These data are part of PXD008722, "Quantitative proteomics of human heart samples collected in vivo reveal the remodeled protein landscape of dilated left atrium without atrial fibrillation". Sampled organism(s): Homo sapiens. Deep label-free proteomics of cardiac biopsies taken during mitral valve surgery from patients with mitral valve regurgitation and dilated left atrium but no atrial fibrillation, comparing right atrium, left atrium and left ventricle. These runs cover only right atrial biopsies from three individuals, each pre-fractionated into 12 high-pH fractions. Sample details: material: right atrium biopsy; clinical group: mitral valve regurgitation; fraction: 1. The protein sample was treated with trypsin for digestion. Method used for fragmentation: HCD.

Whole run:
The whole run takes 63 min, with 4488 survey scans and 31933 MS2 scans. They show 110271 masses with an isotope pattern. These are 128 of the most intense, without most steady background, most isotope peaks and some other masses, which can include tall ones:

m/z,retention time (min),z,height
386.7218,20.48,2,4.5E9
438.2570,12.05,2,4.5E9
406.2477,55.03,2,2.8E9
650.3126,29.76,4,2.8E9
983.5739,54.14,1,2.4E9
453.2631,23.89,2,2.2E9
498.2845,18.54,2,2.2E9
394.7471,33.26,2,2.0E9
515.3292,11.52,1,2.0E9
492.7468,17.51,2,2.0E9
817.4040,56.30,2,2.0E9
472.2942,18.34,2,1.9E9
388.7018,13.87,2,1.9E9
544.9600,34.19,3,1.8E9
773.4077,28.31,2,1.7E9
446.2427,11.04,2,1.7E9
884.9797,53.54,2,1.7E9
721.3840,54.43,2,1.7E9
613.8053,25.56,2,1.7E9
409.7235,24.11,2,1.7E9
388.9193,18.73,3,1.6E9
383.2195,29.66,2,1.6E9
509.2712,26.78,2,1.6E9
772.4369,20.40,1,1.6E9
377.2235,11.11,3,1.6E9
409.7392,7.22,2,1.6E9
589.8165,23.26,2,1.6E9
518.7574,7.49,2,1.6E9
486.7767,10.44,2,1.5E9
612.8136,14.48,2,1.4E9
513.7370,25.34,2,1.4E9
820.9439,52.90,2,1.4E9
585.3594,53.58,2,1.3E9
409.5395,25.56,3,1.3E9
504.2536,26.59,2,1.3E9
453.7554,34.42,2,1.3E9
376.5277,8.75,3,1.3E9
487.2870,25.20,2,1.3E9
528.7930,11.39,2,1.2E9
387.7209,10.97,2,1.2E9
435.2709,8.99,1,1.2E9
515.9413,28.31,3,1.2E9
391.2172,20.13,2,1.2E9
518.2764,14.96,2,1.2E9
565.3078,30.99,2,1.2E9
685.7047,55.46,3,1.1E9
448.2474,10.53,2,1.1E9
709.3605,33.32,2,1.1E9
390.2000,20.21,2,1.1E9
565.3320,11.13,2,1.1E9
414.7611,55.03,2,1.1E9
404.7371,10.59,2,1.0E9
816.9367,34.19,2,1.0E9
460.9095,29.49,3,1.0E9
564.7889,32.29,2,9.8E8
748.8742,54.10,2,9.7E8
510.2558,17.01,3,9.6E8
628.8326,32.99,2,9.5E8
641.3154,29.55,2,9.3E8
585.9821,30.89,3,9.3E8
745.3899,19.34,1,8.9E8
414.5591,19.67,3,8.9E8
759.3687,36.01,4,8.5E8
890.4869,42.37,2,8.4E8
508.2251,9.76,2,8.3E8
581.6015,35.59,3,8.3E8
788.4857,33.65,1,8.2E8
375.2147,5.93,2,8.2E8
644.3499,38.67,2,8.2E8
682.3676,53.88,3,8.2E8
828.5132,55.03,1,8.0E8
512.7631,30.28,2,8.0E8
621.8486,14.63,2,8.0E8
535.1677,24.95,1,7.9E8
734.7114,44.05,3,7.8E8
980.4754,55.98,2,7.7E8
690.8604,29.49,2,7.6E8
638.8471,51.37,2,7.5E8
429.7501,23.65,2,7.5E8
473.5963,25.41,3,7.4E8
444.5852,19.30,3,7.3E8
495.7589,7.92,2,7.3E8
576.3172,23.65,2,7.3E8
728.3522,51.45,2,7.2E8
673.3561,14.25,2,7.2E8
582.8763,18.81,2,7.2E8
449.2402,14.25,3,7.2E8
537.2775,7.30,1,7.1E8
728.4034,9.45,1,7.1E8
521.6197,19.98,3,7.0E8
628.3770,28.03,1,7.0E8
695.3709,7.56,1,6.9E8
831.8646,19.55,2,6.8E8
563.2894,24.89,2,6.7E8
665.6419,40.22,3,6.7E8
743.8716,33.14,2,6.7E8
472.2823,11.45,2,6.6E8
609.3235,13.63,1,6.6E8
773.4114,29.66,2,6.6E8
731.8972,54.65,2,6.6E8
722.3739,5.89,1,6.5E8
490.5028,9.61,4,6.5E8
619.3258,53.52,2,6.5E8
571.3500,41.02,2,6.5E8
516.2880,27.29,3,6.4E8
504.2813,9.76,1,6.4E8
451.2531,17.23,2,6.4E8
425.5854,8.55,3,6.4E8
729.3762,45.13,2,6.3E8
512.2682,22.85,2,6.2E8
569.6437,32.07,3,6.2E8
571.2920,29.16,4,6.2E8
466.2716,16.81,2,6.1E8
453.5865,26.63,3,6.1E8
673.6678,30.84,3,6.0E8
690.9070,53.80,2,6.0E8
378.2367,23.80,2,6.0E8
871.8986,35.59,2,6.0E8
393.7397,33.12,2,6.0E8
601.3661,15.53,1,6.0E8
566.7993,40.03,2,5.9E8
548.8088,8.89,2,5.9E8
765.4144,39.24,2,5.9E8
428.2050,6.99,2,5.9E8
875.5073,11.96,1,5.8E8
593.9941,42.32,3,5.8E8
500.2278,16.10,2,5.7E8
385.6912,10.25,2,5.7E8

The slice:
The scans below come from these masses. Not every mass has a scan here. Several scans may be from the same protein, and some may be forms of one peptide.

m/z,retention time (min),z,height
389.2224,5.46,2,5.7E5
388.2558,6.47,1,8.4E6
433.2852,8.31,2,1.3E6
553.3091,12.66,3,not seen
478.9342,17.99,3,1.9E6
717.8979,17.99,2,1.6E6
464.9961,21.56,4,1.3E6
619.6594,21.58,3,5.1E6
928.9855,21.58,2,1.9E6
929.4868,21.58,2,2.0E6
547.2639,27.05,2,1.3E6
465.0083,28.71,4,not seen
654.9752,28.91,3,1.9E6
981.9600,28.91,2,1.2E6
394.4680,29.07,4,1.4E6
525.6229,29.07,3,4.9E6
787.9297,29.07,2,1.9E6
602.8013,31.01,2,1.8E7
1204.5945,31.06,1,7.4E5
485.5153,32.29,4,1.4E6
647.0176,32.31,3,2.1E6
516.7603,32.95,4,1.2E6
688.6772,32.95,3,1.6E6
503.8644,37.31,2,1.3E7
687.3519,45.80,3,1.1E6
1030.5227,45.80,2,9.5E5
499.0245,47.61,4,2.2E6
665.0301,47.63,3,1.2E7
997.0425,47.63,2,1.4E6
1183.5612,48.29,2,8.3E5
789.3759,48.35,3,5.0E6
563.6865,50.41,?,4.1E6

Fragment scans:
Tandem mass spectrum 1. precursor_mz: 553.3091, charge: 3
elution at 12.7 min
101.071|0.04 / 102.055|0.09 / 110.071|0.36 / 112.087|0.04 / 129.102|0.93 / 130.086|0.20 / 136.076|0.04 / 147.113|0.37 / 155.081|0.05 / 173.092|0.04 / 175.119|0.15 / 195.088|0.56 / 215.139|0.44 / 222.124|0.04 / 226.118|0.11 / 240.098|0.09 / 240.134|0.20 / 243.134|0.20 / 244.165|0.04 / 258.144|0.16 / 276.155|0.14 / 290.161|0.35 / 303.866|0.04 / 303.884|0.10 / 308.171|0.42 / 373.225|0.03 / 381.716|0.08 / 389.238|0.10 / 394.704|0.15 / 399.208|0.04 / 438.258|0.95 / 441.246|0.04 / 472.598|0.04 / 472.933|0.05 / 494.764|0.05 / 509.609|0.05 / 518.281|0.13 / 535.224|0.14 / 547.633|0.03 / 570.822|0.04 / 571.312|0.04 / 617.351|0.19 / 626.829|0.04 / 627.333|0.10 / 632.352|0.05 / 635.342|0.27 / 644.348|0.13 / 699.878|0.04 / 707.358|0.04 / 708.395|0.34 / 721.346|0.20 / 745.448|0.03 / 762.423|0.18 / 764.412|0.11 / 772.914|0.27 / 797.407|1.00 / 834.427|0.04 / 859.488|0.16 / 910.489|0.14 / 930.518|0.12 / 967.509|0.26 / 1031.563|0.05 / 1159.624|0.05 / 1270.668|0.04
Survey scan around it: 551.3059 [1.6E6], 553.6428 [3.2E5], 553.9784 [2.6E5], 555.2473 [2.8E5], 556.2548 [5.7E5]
Fragment annotation: 147.11 [y1 +K]; 276.16 [y2 +E]; 389.24 [y3 +I]; 518.28 [y4 +E]; 617.35 [y5 +V]; 745.45 [y6 +K]; 373.23 [y6^2]; 859.49 [y7 +N]; 930.52 [y8 +A]; 1031.56 [y9 +T]; 1159.62 [y10 +Q]; 644.35 [y11^2 +Q]; 708.40 [y12^2 +K]; 472.60 [y12^3]; 772.91 [y13^2 +E]; 243.13 [b2 +LE]; 570.82 [b10^2]; 635.34 [b11^2 +E]; 129.10 [y1-H2O]; 130.09 [y1-NH3]; 258.14 [y2-H2O]; 571.31 [y10-H2O^2]; 1270.67 [y11-NH3]; 699.88 [y12-NH3^2]; 764.41 [y13-NH3^2]; 626.83 [b11-NH3^2]; 215.14 [a2]; 547.63 [prec-NH3^3]; 101.07 [imm(Q)]; 102.06 [imm(E)]; 472.93 [y12^3+i]
Assignment: LEKQQTANKVEIEK
Reliability: 0.99
Could also be: none

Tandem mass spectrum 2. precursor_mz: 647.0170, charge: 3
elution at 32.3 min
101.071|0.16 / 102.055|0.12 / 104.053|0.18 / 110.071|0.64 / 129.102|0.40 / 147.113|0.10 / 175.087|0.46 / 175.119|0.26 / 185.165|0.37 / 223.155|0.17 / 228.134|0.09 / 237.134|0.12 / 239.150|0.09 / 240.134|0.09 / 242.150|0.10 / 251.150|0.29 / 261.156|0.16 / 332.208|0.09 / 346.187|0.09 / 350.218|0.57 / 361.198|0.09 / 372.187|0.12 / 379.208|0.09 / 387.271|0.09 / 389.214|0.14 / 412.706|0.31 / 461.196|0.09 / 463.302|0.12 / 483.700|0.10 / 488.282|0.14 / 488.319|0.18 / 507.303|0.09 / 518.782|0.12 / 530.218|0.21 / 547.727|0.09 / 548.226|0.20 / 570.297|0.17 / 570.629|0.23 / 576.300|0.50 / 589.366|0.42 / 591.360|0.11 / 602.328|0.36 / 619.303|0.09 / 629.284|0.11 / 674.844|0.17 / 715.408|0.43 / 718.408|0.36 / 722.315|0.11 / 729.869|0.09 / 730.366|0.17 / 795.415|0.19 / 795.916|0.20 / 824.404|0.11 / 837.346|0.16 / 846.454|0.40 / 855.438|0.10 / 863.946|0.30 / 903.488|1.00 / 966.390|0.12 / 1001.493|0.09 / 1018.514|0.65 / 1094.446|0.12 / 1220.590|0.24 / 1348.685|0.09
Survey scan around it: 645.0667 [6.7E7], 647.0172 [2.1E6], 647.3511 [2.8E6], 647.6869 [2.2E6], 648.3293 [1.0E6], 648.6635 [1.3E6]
Fragment annotation: 175.12 [y1 +R]; 387.27 [y3 +LV]; 488.32 [y4 +T]; 589.37 [y5 +T]; 718.41 [y6 +E]; 903.49 [y8 +GQ]; 1018.51 [y9 +D]; 1220.59 [y10 +W(+15.99)]; 1348.69 [y11 +K]; 674.84 [y11^2]; 795.42 [y13^2 +LQ]; 863.95 [y14^2 +H]; 576.30 [y14^3]; 350.22 [b3 +LVH]; 463.30 [b4 +L]; 591.36 [b5 +Q]; 518.78 [b8^2 +KW(+15.99)D]; 1001.49 [y9-NH3]; 729.87 [y12-H2O^2]; 730.37 [y12-NH3^2]; 855.44 [y14-NH3^2]; 332.21 [b3-H2O]; 185.17 [a2]; 223.16 [internal-HL-CO]; 237.13 [internal-VH]; 242.15 [internal-LQ]; 251.15 [internal-HL]; 379.21 [internal-HLQ]; 507.30 [internal-HLQK]; 101.07 [imm(Q)]; 102.06 [imm(E)]; 110.07 [imm(H)]; 795.92 [y13^2+i]
Assignment: LVHLQKW(+15.99)DGQETTLVR
Reliability: 0.90
Could also be: none

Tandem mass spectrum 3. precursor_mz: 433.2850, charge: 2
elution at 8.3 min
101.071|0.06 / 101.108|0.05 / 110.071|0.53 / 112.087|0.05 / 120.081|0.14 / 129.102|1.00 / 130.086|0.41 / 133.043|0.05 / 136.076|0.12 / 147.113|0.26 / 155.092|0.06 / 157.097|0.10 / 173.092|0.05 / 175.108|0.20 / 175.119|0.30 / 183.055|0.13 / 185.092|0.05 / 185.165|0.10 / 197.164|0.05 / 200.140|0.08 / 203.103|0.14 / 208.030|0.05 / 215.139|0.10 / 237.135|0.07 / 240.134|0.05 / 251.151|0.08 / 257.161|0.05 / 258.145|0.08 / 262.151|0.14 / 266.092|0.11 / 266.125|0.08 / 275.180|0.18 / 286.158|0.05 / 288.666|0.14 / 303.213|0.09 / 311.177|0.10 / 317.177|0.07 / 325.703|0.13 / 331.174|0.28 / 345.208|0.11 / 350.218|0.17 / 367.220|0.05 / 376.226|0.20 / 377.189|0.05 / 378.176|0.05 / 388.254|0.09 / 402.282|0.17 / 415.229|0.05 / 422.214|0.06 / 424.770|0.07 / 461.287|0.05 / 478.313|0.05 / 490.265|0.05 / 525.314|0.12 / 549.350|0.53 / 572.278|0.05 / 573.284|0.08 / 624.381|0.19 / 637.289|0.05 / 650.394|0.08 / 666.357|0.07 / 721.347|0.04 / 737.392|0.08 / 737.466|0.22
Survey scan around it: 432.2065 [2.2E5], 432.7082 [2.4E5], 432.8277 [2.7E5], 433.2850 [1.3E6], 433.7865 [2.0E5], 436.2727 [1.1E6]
Fragment annotation: 147.11 [y1 +K]; 388.25 [y3 +LQ]; 525.31 [y4 +H]; 624.38 [y5 +V]; 737.47 [y6 +L]; 478.31 [b4]; 129.10 [y1-H2O]; 130.09 [y1-NH3]; 257.16 [y2-H2O]; 258.15 [y2-NH3]; 461.29 [b4-NH3]; 101.11 [a1]; 424.77 [prec-NH3^2]; 350.22 [internal-LVH]; 101.07 [imm(Q)]; 110.07 [imm(H)]
Assignment: KLVHLQK
Reliability: 0.98
Could also be: none

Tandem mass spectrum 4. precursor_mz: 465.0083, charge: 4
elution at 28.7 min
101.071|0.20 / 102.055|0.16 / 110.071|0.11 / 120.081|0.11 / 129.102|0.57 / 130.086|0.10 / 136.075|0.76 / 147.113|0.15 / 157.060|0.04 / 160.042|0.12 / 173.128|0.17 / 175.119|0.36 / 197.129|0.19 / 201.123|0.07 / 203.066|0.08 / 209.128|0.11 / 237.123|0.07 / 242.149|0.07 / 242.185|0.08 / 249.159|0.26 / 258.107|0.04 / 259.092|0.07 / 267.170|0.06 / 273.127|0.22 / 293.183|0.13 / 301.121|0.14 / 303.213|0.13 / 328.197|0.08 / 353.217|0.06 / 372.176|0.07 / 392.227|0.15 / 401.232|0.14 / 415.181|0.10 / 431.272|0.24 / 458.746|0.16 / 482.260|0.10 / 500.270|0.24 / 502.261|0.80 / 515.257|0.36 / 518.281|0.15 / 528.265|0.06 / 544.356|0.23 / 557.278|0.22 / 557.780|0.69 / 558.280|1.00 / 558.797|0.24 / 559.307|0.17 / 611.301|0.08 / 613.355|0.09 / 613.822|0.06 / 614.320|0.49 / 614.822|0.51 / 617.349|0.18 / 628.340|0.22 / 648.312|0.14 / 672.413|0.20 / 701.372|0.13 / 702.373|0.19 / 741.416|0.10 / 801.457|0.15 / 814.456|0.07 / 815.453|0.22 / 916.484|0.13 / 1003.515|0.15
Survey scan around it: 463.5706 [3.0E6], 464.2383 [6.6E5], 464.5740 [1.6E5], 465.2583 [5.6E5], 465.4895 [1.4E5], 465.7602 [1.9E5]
Fragment annotation: 175.12 [y1 +R]; 303.21 [y2 +K]; 431.27 [y3 +Q]; 544.36 [y4 +L]; 672.41 [y5 +Q]; 801.46 [y6 +E]; 401.23 [y6^2]; 916.48 [y7 +D]; 458.75 [y7^2]; 1003.52 [y8 +S]; 502.26 [y8^2]; 242.19 [b2 +LK]; 500.27 [b4 +EE]; 613.36 [b5 +L]; 741.42 [b6 +Q]; 328.20 [y5-NH3^2]; 392.23 [y6-H2O^2]; 613.82 [y10-H2O^2]; 614.32 [y10-NH3^2]; 353.22 [b3-H2O]; 482.26 [b4-H2O]; 372.18 [internal-EEL]; 101.07 [imm(Q)]; 102.06 [imm(E)]; 614.82 [y10-NH3^2+i]
Assignment: LKEELQLSDEQLQKR
Reliability: 0.99
Could also be: none

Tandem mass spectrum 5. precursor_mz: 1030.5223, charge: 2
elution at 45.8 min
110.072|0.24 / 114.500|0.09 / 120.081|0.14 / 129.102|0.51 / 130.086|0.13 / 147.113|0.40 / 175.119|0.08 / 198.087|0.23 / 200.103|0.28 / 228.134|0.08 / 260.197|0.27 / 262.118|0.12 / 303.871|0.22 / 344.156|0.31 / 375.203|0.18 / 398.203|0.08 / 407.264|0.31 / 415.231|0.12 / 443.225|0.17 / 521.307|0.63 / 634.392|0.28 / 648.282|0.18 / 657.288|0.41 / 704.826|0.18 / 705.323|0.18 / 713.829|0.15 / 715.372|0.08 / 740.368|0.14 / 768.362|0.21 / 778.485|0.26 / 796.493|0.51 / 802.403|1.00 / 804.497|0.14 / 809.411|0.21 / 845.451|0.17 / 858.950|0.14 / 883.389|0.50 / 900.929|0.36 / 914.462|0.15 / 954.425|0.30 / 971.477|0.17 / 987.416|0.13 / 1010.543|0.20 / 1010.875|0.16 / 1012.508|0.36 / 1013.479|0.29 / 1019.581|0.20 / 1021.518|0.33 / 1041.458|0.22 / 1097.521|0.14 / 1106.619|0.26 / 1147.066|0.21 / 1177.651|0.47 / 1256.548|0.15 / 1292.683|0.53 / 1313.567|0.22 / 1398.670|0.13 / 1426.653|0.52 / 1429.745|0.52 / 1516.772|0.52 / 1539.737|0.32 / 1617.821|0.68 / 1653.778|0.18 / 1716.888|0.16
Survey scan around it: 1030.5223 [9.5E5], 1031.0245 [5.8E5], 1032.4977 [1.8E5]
Fragment annotation: 147.11 [y1 +K]; 260.20 [y2 +I]; 407.26 [y3 +F]; 521.31 [y4 +N]; 634.39 [y5 +I]; 804.50 [y7 +GL]; 1019.58 [y9 +TN]; 1106.62 [y10 +S]; 1177.65 [y11 +A]; 1292.68 [y12 +D]; 1429.75 [y13 +H]; 715.37 [y13^2]; 1516.77 [y14 +S]; 1617.82 [y15 +T]; 809.41 [y15^2]; 1716.89 [y16 +V]; 858.95 [y16^2]; 344.16 [b4]; 443.23 [b5 +V]; 768.36 [b8 +TSH]; 883.39 [b9 +D]; 954.43 [b10 +A]; 1041.46 [b11 +S]; 1256.55 [b13 +TN]; 1313.57 [b14 +G]; 657.29 [b14^2]; 1426.65 [b15 +L]; 713.83 [b15^2]; 1539.74 [b16 +I]; 1653.78 [b17 +N]; 900.93 [b18^2 +F]; 129.10 [y1-H2O]; 130.09 [y1-NH3]; 914.46 [y17-NH3^2]; 198.09 [b3-H2O]; 648.28 [b14-H2O^2]; 704.83 [b15-H2O^2]; 705.32 [b15-NH3^2]; 415.23 [a5]; 740.37 [a8]; 1021.52 [prec-H2O^2]; 200.10 [internal-AQ]; 228.13 [internal-QV]; 262.12 [internal-NF]; 375.20 [internal-INF]; 110.07 [imm(H)]; 120.08 [imm(F)]
Assignment: GSAQVTSHDASTNGLINFIK
Reliability: 0.99
Could also be: none

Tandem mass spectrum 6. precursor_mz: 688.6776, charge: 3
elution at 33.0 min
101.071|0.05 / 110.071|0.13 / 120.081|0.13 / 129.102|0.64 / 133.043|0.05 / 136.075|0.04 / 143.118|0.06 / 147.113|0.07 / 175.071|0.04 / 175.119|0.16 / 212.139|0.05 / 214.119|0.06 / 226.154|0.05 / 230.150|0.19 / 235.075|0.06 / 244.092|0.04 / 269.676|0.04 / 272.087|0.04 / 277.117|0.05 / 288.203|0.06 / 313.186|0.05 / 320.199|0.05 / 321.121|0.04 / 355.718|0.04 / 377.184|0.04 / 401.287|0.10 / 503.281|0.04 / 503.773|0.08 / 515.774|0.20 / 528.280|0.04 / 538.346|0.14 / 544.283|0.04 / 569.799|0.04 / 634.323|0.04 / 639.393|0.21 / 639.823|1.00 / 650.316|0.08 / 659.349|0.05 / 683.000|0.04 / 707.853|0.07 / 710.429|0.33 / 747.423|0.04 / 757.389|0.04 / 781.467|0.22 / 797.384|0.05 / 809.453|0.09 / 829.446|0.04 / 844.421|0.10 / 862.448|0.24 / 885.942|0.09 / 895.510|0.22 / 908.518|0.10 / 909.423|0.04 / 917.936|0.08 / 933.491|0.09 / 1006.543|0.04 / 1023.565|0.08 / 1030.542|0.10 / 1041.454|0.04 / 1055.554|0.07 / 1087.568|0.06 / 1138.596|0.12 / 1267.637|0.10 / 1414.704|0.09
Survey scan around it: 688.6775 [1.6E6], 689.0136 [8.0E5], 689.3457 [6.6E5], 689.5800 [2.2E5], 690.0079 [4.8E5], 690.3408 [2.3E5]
Fragment annotation: 175.12 [y1 +R]; 288.20 [y2 +I]; 401.29 [y3 +L]; 538.35 [y4 +H]; 269.68 [y4^2]; 639.39 [y5 +T]; 320.20 [y5^2]; 710.43 [y6 +A]; 355.72 [y6^2]; 781.47 [y7 +A]; 895.51 [y8 +N]; 1023.57 [y9 +Q]; 1138.60 [y10 +D]; 569.80 [y10^2]; 1267.64 [y11 +E]; 634.32 [y11^2]; 1414.70 [y12 +F]; 707.85 [y12^2]; 757.39 [y13^2 +V]; 844.42 [y15^2 +SS]; 917.94 [y16^2 +M(+15.99)]; 230.15 [b2 +TK]; 377.18 [b3 +M(+15.99)]; 650.32 [b6 +SSV]; 797.38 [b7 +F]; 1041.45 [b9 +ED]; 1006.54 [y9-NH3]; 503.28 [y9-H2O^2]; 503.77 [y9-NH3^2]; 885.94 [y16-CH4SO^2]; 909.42 [y16-NH3^2]; 212.14 [b2-H2O]; 313.19 [b3-CH4SO]; 683.00 [prec-NH3^3]; 175.07 [internal-SS]; 235.08 [internal-M(+15.99)S]; 244.09 [internal-DQ]; 277.12 [internal-FE]; 101.07 [imm(Q)]; 110.07 [imm(H)]; 120.08 [imm(F)]
Assignment: TKM(+15.99)SSVFEDQNAATHLIR
Reliability: 0.99
Could also be: none

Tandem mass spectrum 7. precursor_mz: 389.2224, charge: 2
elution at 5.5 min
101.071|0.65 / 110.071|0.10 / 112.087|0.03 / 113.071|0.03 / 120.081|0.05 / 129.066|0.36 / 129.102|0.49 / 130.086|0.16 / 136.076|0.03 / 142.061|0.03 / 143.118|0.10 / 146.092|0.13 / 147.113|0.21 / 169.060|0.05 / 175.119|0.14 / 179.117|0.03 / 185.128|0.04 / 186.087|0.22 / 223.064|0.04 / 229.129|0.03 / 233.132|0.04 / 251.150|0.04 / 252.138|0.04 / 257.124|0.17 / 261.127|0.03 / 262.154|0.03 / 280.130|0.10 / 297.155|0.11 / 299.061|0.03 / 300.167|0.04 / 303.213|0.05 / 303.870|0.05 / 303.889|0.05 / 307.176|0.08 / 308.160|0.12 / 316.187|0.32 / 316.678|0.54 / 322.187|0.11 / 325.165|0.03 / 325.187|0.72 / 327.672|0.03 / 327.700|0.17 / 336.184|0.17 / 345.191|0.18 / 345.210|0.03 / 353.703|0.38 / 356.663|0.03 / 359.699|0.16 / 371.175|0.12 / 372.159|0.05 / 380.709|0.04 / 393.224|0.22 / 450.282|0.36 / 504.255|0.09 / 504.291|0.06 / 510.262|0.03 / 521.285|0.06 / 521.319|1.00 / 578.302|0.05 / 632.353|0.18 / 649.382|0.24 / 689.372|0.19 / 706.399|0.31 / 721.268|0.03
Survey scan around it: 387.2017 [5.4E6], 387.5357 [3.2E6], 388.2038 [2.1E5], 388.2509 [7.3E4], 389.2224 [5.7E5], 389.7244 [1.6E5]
Fragment annotation: 147.11 [y1 +K]; 303.21 [y2 +R]; 450.28 [y3 +F]; 521.32 [y4 +A]; 649.38 [y5 +Q]; 706.40 [y6 +G]; 353.70 [y6^2]; 129.07 [b2 +AG]; 257.12 [b3 +Q]; 129.10 [y1-H2O]; 130.09 [y1-NH3]; 504.29 [y4-NH3]; 632.35 [y5-NH3]; 316.68 [y5-NH3^2]; 689.37 [y6-NH3]; 345.19 [y6-NH3^2]; 101.07 [a2]; 229.13 [a3]; 380.71 [prec-NH3^2]; 186.09 [internal-GQ]; 112.09 [imm(R-NH3)]; 120.08 [imm(F)]
Assignment: AGQAFRK
Reliability: 0.99
Could also be: none

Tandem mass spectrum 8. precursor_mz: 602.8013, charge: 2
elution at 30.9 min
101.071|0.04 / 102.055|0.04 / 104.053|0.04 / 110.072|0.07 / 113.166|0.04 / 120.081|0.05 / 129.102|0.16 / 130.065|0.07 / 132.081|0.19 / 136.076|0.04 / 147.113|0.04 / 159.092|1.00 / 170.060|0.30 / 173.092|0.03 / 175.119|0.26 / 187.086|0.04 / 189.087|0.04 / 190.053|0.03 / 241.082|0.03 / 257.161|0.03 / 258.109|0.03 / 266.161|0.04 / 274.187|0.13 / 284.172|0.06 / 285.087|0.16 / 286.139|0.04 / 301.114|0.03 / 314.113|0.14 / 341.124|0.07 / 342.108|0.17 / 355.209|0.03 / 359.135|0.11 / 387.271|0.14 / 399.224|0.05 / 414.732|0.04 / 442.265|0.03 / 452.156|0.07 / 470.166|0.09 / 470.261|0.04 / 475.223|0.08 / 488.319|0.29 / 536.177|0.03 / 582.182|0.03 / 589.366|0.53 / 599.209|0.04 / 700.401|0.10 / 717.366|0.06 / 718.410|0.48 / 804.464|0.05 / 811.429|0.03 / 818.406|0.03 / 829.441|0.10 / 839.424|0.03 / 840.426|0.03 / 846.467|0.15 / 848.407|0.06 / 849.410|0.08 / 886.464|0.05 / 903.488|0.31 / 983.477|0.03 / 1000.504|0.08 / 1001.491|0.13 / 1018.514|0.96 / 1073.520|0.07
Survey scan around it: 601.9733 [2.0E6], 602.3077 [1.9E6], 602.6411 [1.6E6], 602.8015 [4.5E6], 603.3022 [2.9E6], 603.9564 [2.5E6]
Compared with scan 2, this peptide measures about 734.44 Da lighter. Shared peaks include scan 2's y1, y3, y4, y5, y6, y8 and y9.
Fragment annotation: 175.12 [y1 +R]; 274.19 [y2 +V]; 387.27 [y3 +L]; 488.32 [y4 +T]; 589.37 [y5 +T]; 718.41 [y6 +E]; 846.47 [y7 +Q]; 903.49 [y8 +G]; 1018.51 [y9 +D]; 359.14 [b3 +WDG]; 257.16 [y2-NH3]; 700.40 [y6-H2O]; 829.44 [y7-NH3]; 414.73 [y7-H2O^2]; 886.46 [y8-NH3]; 1000.50 [y9-H2O]; 1001.49 [y9-NH3]; 341.12 [b3-H2O]; 470.17 [b4-NH3]; 599.21 [b5-NH3]; 258.11 [internal-QE]; 301.11 [internal-DGQ]; 101.07 [imm(Q)]; 102.06 [imm(E)]; 159.09 [imm(W)]
Assignment: WDGQETTLVR
Reliability: 0.99
Could also be: none

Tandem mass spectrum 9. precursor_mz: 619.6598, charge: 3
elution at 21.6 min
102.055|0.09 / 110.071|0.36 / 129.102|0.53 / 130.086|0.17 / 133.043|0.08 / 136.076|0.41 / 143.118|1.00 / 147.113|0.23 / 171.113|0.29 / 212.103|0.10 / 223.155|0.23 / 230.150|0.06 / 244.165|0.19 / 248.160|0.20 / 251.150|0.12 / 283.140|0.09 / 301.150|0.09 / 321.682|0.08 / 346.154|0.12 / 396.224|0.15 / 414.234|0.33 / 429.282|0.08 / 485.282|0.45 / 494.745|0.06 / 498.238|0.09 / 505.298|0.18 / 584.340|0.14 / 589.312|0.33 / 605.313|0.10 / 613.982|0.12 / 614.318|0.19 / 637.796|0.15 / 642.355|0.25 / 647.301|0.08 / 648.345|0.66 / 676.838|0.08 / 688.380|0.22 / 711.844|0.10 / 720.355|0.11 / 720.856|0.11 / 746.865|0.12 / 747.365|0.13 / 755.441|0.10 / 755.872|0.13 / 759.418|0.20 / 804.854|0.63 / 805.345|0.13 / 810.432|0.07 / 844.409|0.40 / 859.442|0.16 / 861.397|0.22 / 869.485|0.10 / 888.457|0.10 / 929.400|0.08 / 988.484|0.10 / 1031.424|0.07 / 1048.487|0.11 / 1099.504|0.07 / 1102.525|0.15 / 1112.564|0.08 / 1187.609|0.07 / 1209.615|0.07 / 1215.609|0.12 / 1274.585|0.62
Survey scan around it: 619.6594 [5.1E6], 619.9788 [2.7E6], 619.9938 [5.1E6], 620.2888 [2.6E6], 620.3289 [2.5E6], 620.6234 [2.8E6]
Fragment annotation: 147.11 [y1 +K]; 248.16 [y2 +T]; 505.30 [y5 +SAV]; 642.36 [y6 +H]; 321.68 [y6^2]; 755.44 [y7 +L]; 869.49 [y8 +N]; 1112.56 [y10 +NE]; 1209.62 [y11 +P]; 605.31 [y11^2]; 485.28 [b4]; 648.35 [b5 +Y]; 859.44 [b7 +PN]; 988.48 [b8 +E]; 494.75 [b8^2]; 1102.53 [b9 +N]; 1215.61 [b10 +L]; 676.84 [b11^2 +H]; 720.36 [b12^2 +S]; 755.87 [b13^2 +A]; 129.10 [y1-H2O]; 130.09 [y1-NH3]; 230.15 [y2-H2O]; 711.84 [b12-NH3^2]; 746.87 [b13-H2O^2]; 747.37 [b13-NH3^2]; 1187.61 [a10]; 613.98 [prec-NH3^3]; 102.06 [imm(E)]; 110.07 [imm(H)]; 136.08 [imm(Y)]; 614.32 [prec-NH3^3+i]; 720.86 [b12^2+i]
Assignment: RLSQYPNENLHSAVTK
Reliability: 0.99
Could also be: none
Probable second peptide in the scan: AVGDKLPEC(+57.02)EAVC(+57.02)GKPK/3 at m/z 619.98, with 171.11 [b2]; 244.17 [y2]; 429.28 [y4]; 584.34 [b6]; 589.31 [y5]; 688.38 [y6]; 759.42 [y7]; 810.43 [b8]; 888.46 [y8]; 1048.49 [y9]; 1099.50 [b10]; 1274.59 [y11]

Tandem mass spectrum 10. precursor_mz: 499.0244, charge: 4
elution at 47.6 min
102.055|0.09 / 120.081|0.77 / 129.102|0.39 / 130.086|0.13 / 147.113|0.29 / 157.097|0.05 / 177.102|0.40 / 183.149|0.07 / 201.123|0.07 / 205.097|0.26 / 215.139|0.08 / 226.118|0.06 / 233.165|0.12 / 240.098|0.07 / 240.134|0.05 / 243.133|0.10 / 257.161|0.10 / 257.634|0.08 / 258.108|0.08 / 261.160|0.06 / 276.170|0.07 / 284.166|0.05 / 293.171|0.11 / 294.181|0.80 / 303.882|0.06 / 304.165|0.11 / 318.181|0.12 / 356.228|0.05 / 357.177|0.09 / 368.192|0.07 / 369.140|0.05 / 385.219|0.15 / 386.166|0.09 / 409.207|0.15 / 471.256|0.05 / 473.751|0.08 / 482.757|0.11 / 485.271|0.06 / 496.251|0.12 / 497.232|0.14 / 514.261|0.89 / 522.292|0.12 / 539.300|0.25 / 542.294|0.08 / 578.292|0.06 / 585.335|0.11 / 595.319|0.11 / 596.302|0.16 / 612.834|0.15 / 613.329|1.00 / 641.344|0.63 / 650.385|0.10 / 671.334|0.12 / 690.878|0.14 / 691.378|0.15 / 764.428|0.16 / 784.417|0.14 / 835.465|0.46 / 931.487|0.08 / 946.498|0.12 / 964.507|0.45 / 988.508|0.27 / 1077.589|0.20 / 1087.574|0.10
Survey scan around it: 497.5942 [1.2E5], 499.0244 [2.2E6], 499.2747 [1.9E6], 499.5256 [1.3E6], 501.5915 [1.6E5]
Fragment annotation: 147.11 [y1 +K]; 294.18 [y2 +F]; 409.21 [y3 +D]; 522.29 [y4 +I]; 650.39 [y5 +K]; 764.43 [y6 +N]; 835.47 [y7 +A]; 964.51 [y8 +E]; 482.76 [y8^2]; 1077.59 [y9 +L]; 539.30 [y9^2]; 612.83 [y10^2 +F]; 641.34 [y11^2 +G]; 690.88 [y12^2 +V]; 257.16 [b2 +KQ]; 385.22 [b3 +Q]; 514.26 [b4 +E]; 257.63 [b4^2]; 613.33 [b5 +V]; 129.10 [y1-H2O]; 130.09 [y1-NH3]; 276.17 [y2-H2O]; 946.50 [y8-H2O]; 473.75 [y8-H2O^2]; 240.13 [b2-NH3]; 120.08 [b2-H2O^2]; 368.19 [b3-NH3]; 496.25 [b4-H2O]; 497.23 [b4-NH3]; 595.32 [b5-H2O]; 596.30 [b5-NH3]; 585.34 [a5]; 157.10 [internal-VG]; 177.10 [internal-GF-CO]; 205.10 [internal-GF]; 215.14 [internal-LE-CO]; 233.17 [internal-FL-CO]; 240.10 [internal-QE-H2O]; 243.13 [internal-LE]; 258.11 [internal-QE]; 261.16 [internal-FL]; 304.17 [internal-VGF]; 318.18 [internal-GFL]; 356.23 [internal-NKI]; 357.18 [internal-QEV]; 386.17 [internal-QQE]; 471.26 [internal-NKID]; 102.06 [imm(E)]; 691.38 [y12^2+i]
Assignment: KQQEVVGFLEANKIDFK
Reliability: 0.99
Could also be: none

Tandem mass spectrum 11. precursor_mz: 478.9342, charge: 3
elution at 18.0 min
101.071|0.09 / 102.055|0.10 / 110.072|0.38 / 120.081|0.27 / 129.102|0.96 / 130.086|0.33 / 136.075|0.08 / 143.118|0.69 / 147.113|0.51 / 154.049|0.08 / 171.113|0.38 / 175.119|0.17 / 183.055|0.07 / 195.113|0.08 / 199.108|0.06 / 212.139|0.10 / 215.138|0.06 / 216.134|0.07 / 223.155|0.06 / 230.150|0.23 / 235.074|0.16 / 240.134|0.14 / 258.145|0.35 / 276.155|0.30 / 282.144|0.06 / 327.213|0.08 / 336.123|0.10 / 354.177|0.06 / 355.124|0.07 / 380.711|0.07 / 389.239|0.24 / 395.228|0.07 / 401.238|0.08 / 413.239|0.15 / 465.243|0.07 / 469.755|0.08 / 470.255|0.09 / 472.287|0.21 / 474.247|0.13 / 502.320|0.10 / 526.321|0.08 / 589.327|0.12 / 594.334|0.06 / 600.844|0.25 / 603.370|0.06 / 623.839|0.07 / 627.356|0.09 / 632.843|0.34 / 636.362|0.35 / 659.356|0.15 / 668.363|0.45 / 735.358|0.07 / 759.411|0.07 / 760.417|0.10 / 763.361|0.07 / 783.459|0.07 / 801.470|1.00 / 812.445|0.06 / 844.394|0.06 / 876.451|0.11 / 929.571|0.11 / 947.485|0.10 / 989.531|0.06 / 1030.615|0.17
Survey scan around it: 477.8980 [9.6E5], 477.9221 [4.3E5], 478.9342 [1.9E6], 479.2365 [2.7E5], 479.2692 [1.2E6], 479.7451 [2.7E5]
Fragment annotation: 147.11 [y1 +K]; 276.16 [y2 +E]; 389.24 [y3 +I]; 502.32 [y4 +I]; 603.37 [y5 +T]; 801.47 [y7 +PT]; 401.24 [y7^2]; 929.57 [y8 +K]; 1030.62 [y9 +T]; 589.33 [y10^2 +M(+15.99)]; 632.84 [y11^2 +S]; 668.36 [y12^2 +A]; 171.11 [b2 +VA]; 258.15 [b3 +S]; 129.10 [y1-H2O]; 130.09 [y1-NH3]; 783.46 [y7-H2O]; 600.84 [y11-CH4SO^2]; 623.84 [y11-H2O^2]; 636.36 [y12-CH4SO^2]; 659.36 [y12-H2O^2]; 240.13 [b3-H2O]; 143.12 [a2]; 230.15 [a3]; 199.11 [internal-PT]; 215.14 [internal-TI]; 235.07 [internal-SM(+15.99)]; 336.12 [internal-SM(+15.99)T]; 413.24 [internal-PTTI]; 526.32 [internal-PTTII]; 102.06 [imm(E)]
Assignment: VASM(+15.99)TKPTTIIEK
Reliability: 0.99
Could also be: none

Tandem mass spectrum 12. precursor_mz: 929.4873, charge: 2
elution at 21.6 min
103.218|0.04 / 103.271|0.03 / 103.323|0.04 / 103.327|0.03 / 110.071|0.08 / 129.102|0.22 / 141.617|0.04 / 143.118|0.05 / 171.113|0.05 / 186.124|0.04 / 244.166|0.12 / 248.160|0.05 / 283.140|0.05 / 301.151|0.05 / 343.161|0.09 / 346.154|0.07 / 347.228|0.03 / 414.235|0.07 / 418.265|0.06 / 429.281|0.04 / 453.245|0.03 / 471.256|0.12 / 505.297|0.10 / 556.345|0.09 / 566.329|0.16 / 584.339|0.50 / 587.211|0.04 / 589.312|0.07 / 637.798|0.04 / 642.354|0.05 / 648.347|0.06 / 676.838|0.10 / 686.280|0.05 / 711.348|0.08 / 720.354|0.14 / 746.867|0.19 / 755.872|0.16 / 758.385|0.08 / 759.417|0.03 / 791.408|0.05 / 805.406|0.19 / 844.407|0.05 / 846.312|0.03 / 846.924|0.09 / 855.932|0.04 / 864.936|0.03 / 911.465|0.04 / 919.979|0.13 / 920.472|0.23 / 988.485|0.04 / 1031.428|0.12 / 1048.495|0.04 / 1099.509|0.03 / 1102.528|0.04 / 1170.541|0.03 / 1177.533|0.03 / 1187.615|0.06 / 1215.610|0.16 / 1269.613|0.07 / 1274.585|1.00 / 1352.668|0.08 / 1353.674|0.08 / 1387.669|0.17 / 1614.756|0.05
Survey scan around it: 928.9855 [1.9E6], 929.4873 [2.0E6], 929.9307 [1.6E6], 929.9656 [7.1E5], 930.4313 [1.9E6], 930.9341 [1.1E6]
Fragment annotation: 248.16 [y2 +TK]; 347.23 [y3 +V]; 418.27 [y4 +A]; 505.30 [y5 +S]; 642.35 [y6 +H]; 648.35 [b5]; 988.49 [b8 +PNE]; 1102.53 [b9 +N]; 1215.61 [b10 +L]; 1352.67 [b11 +H]; 676.84 [b11^2]; 720.35 [b12^2 +S]; 755.87 [b13^2 +A]; 805.41 [b14^2 +V]; 855.93 [b15^2 +T]; 129.10 [y1-H2O]; 711.35 [b12-H2O^2]; 746.87 [b13-H2O^2]; 846.92 [b15-H2O^2]; 1187.62 [a10]; 919.98 [prec-H2O^2]; 920.47 [prec-NH3^2]; 110.07 [imm(H)]; 1353.67 [b11+i]
Assignment: RLSQYPNENLHSAVTK as its M+1 isotope
Reliability: 0.99
Could also be: none

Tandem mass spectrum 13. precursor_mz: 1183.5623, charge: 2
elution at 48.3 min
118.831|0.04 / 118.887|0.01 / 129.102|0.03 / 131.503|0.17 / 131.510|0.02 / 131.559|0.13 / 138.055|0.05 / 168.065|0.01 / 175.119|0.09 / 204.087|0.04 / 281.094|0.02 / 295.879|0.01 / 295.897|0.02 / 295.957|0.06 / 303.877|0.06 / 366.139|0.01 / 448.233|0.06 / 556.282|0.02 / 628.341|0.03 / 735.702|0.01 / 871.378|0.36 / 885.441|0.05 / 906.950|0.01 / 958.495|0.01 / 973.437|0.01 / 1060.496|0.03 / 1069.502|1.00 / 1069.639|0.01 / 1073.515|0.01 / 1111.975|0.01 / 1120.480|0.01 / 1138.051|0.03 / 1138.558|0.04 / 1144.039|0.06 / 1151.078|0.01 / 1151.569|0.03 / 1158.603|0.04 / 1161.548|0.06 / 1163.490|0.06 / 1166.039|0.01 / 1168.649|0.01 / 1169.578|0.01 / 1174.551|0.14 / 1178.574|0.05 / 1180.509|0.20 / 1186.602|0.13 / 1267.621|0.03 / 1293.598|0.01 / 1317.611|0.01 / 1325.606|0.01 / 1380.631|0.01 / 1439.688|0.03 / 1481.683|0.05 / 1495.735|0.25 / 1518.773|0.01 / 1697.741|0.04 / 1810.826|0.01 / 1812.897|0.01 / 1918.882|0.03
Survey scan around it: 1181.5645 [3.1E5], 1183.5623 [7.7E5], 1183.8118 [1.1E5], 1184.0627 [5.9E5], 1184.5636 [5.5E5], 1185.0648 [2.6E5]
Fragment annotation: 175.12 [y1 +R]; 448.23 [y3 +C(+57.02)L]; 871.38 [y6 +MYE]; 1180.51 [y9 +PPD]; 1293.60 [y10 +L]; 1380.63 [y11 +S]; 1481.68 [y12 +T]; 1697.74 [y14 +SE]; 1810.83 [y15 +I]; 1069.50 [y18^2 +GNR]; 556.28 [b5]; 885.44 [b8 +ISE]; 1073.52 [b10 +TS]; 1186.60 [b11 +L]; 1495.74 [b14 +PPD]; 1918.88 [b17 +MYE]; 1163.49 [y9-NH3]; 1060.50 [y18-H2O^2]; 1169.58 [b11-NH3]; 1158.60 [a11]; 1174.55 [prec-H2O^2]
Assignment: LDGNRISETSLPPDMYEC(+57.02)LR
Reliability: 0.99
Could also be: none

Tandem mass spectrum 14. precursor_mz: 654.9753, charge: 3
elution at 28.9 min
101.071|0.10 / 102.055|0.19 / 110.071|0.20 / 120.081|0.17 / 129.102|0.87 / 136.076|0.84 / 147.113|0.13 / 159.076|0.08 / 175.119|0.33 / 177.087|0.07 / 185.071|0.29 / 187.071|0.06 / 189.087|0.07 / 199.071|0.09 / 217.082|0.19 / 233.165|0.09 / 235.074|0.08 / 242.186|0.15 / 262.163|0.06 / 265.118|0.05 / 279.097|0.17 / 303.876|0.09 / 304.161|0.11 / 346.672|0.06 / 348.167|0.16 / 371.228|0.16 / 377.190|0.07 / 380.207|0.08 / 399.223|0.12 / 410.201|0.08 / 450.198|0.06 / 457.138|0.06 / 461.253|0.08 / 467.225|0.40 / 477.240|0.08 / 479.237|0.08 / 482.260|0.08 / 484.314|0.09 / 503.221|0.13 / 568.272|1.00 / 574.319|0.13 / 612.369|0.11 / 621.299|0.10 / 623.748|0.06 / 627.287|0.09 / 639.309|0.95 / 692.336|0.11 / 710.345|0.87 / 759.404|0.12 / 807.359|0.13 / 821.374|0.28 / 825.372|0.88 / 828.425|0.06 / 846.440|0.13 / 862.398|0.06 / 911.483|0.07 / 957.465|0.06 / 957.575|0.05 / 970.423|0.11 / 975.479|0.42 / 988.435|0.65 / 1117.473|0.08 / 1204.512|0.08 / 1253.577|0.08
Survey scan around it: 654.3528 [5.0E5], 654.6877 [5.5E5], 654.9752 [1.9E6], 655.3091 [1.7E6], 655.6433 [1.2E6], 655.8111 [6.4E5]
Fragment annotation: 175.12 [y1 +R]; 304.16 [y2 +E]; 467.23 [y3 +Y]; 568.27 [y4 +T]; 639.31 [y5 +A]; 710.35 [y6 +A]; 825.37 [y7 +D]; 988.44 [y8 +Y]; 1117.47 [y9 +E]; 1204.51 [y10 +S]; 242.19 [b2 +LK]; 371.23 [b3 +E]; 484.31 [b4 +I]; 612.37 [b5 +Q]; 759.40 [b6 +M(+15.99)]; 380.21 [b6^2]; 846.44 [b7 +S]; 975.48 [b8 +E]; 1253.58 [b10 +YD]; 627.29 [b10^2]; 450.20 [y3-NH3]; 621.30 [y5-H2O]; 692.34 [y6-H2O]; 346.67 [y6-H2O^2]; 807.36 [y7-H2O]; 970.42 [y8-H2O]; 828.43 [b7-H2O]; 911.48 [b8-CH4SO]; 957.47 [b8-H2O]; 479.24 [b8-H2O^2]; 821.37 [b14-H2O^2]; 159.08 [internal-DA-CO]; 187.07 [internal-DA]; 189.09 [internal-SE-CO]; 199.07 [internal-SE-H2O]; 217.08 [internal-SE]; 235.07 [internal-M(+15.99)S]; 265.12 [internal-TY]; 279.10 [internal-YD]; 101.07 [imm(Q)]; 102.06 [imm(E)]; 136.08 [imm(Y)]
Assignment: LKEIQM(+15.99)SEYDAATYER
Reliability: 0.98
Could also be: none

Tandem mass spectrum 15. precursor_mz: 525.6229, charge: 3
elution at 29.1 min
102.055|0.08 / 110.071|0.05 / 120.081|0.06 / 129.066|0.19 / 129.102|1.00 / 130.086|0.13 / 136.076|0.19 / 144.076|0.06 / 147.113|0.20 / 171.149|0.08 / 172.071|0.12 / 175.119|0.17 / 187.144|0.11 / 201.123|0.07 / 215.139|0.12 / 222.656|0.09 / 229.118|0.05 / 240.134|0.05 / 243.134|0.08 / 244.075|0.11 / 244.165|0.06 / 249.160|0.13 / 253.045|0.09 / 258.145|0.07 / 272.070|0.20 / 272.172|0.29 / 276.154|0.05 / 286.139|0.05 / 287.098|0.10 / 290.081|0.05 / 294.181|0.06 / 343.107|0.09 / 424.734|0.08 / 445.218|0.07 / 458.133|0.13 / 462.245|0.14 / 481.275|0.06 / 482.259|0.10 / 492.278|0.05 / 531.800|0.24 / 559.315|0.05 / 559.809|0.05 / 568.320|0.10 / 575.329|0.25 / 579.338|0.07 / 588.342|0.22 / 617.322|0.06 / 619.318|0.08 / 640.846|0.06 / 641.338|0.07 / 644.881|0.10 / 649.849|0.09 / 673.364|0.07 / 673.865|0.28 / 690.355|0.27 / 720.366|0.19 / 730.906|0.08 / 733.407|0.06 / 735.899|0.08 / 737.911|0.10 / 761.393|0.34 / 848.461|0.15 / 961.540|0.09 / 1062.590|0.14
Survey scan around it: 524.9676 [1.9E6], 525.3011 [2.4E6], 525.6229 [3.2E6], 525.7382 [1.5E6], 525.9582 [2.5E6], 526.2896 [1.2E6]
Fragment annotation: 147.11 [y1 +K]; 294.18 [y2 +F]; 482.26 [y4 +ST]; 619.32 [y5 +H]; 720.37 [y6 +T]; 848.46 [y7 +K]; 424.73 [y7^2]; 961.54 [y8 +L]; 481.28 [y8^2]; 1062.59 [y9 +T]; 531.80 [y9^2]; 588.34 [y10^2 +L]; 644.88 [y11^2 +I]; 730.91 [y13^2 +GD]; 172.07 [b2 +NG]; 287.10 [b3 +D]; 641.34 [b12^2]; 129.10 [y1-H2O]; 130.09 [y1-NH3]; 579.34 [y10-H2O^2]; 144.08 [a2]; 286.14 [internal-GDI]; 110.07 [imm(H)]; 120.08 [imm(F)]
Assignment: NGDILTLKTHSTFK
Reliability: 0.99
Could also be: none

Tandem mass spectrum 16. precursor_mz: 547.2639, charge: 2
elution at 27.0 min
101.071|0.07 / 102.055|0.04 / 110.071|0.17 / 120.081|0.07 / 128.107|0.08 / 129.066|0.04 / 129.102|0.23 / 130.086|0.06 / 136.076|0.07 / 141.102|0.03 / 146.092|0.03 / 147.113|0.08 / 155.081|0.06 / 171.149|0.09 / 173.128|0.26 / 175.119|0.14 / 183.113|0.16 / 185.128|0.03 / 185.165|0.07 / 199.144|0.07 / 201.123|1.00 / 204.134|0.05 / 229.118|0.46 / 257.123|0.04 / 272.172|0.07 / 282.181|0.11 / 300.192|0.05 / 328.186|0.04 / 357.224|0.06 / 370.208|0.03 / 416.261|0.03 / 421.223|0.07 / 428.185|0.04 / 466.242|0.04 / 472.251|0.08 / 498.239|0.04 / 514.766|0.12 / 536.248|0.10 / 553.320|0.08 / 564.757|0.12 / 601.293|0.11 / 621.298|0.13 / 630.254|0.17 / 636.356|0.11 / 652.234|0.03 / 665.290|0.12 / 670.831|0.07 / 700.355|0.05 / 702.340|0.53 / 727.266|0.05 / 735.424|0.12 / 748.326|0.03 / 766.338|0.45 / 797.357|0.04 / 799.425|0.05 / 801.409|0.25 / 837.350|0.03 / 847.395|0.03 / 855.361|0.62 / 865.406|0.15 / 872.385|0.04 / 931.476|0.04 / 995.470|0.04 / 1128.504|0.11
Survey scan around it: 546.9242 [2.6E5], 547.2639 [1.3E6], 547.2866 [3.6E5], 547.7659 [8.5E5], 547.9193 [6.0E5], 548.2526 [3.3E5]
Fragment annotation: 175.12 [y1 +R]; 421.22 [y3 +VM(+15.99)]; 536.25 [y4 +D]; 665.29 [y5 +E]; 766.34 [y6 +T]; 865.41 [y7 +V]; 229.12 [b2 +N(+0.98)L]; 328.19 [b3 +V]; 357.22 [y3-CH4SO]; 472.25 [y4-CH4SO]; 601.29 [y5-CH4SO]; 702.34 [y6-CH4SO]; 748.33 [y6-H2O]; 801.41 [y7-CH4SO]; 847.40 [y7-H2O]; 201.12 [a2]; 300.19 [a3]; 102.06 [imm(E)]
Assignment: N(+0.98)LVTEDVM(+15.99)R
Reliability: 0.98
Could also be: none

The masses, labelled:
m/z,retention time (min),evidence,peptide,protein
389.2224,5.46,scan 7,AGQAFRK,HSPE1
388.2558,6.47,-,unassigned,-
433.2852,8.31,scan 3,KLVHLQK,FABP3 (or a close relative)
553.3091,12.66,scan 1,LEKQQTANKVEIEK,RABGAP1
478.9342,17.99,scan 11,VASM(+15.99)TKPTTIIEK,FABP3
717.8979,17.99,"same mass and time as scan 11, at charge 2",VASM(+15.99)TKPTTIIEK,FABP3
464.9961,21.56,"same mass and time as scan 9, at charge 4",RLSQYPNENLHSAVTK,VWA8
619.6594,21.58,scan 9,RLSQYPNENLHSAVTK,VWA8
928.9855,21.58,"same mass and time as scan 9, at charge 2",RLSQYPNENLHSAVTK,VWA8
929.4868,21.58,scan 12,RLSQYPNENLHSAVTK as its M+1 isotope,VWA8
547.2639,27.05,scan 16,N(+0.98)LVTEDVM(+15.99)R,GPI
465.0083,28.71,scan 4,LKEELQLSDEQLQKR,VWA8
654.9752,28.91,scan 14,LKEIQM(+15.99)SEYDAATYER,VWA8
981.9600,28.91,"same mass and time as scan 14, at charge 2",LKEIQM(+15.99)SEYDAATYER,VWA8
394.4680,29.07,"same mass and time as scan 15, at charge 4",NGDILTLKTHSTFK,FABP3
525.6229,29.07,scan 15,NGDILTLKTHSTFK,FABP3
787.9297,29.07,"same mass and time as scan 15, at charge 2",NGDILTLKTHSTFK,FABP3
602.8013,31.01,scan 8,WDGQETTLVR,FABP3
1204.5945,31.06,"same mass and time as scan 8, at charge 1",WDGQETTLVR,FABP3
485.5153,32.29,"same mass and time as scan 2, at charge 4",LVHLQKW(+15.99)DGQETTLVR,FABP3
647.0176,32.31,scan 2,LVHLQKW(+15.99)DGQETTLVR,FABP3
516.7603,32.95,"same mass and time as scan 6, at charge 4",TKM(+15.99)SSVFEDQNAATHLIR,PDP1
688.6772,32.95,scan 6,TKM(+15.99)SSVFEDQNAATHLIR,PDP1
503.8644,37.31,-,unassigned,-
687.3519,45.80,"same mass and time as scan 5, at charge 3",GSAQVTSHDASTNGLINFIK,GPI
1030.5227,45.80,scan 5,GSAQVTSHDASTNGLINFIK,GPI
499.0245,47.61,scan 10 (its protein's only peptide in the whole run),KQQEVVGFLEANKIDFK,SH3BGR (rests on one peptide)
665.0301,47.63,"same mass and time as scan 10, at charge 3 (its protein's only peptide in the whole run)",KQQEVVGFLEANKIDFK,SH3BGR (rests on one peptide)
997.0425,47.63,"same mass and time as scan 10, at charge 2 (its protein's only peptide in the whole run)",KQQEVVGFLEANKIDFK,SH3BGR (rests on one peptide)
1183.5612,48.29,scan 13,LDGNRISETSLPPDMYEC(+57.02)LR,LUM
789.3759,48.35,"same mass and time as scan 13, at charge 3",LDGNRISETSLPPDMYEC(+57.02)LR,LUM
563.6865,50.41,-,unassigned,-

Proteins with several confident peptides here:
- Scans 2, 3, 8, 11 and 15: 5 peptides of Fatty acid-binding protein, heart (FABP3, P05413). These scans cover residues 33-59 and 91-107 of its 133 residues. 1 of the peptides could also come from a close relative.
- Scans 4, 9, 12 and 14: 3 peptides of von Willebrand factor A domain-containing protein 8 (VWA8, A3KMH1). These scans cover residues 553-567, 668-683 and 1627-1642 of its 1905 residues.
- Scans 5 and 16: 2 peptides of Glucose-6-phosphate isomerase (GPI, P06744). These scans cover residues 58-66 and 531-550 of its 558 residues.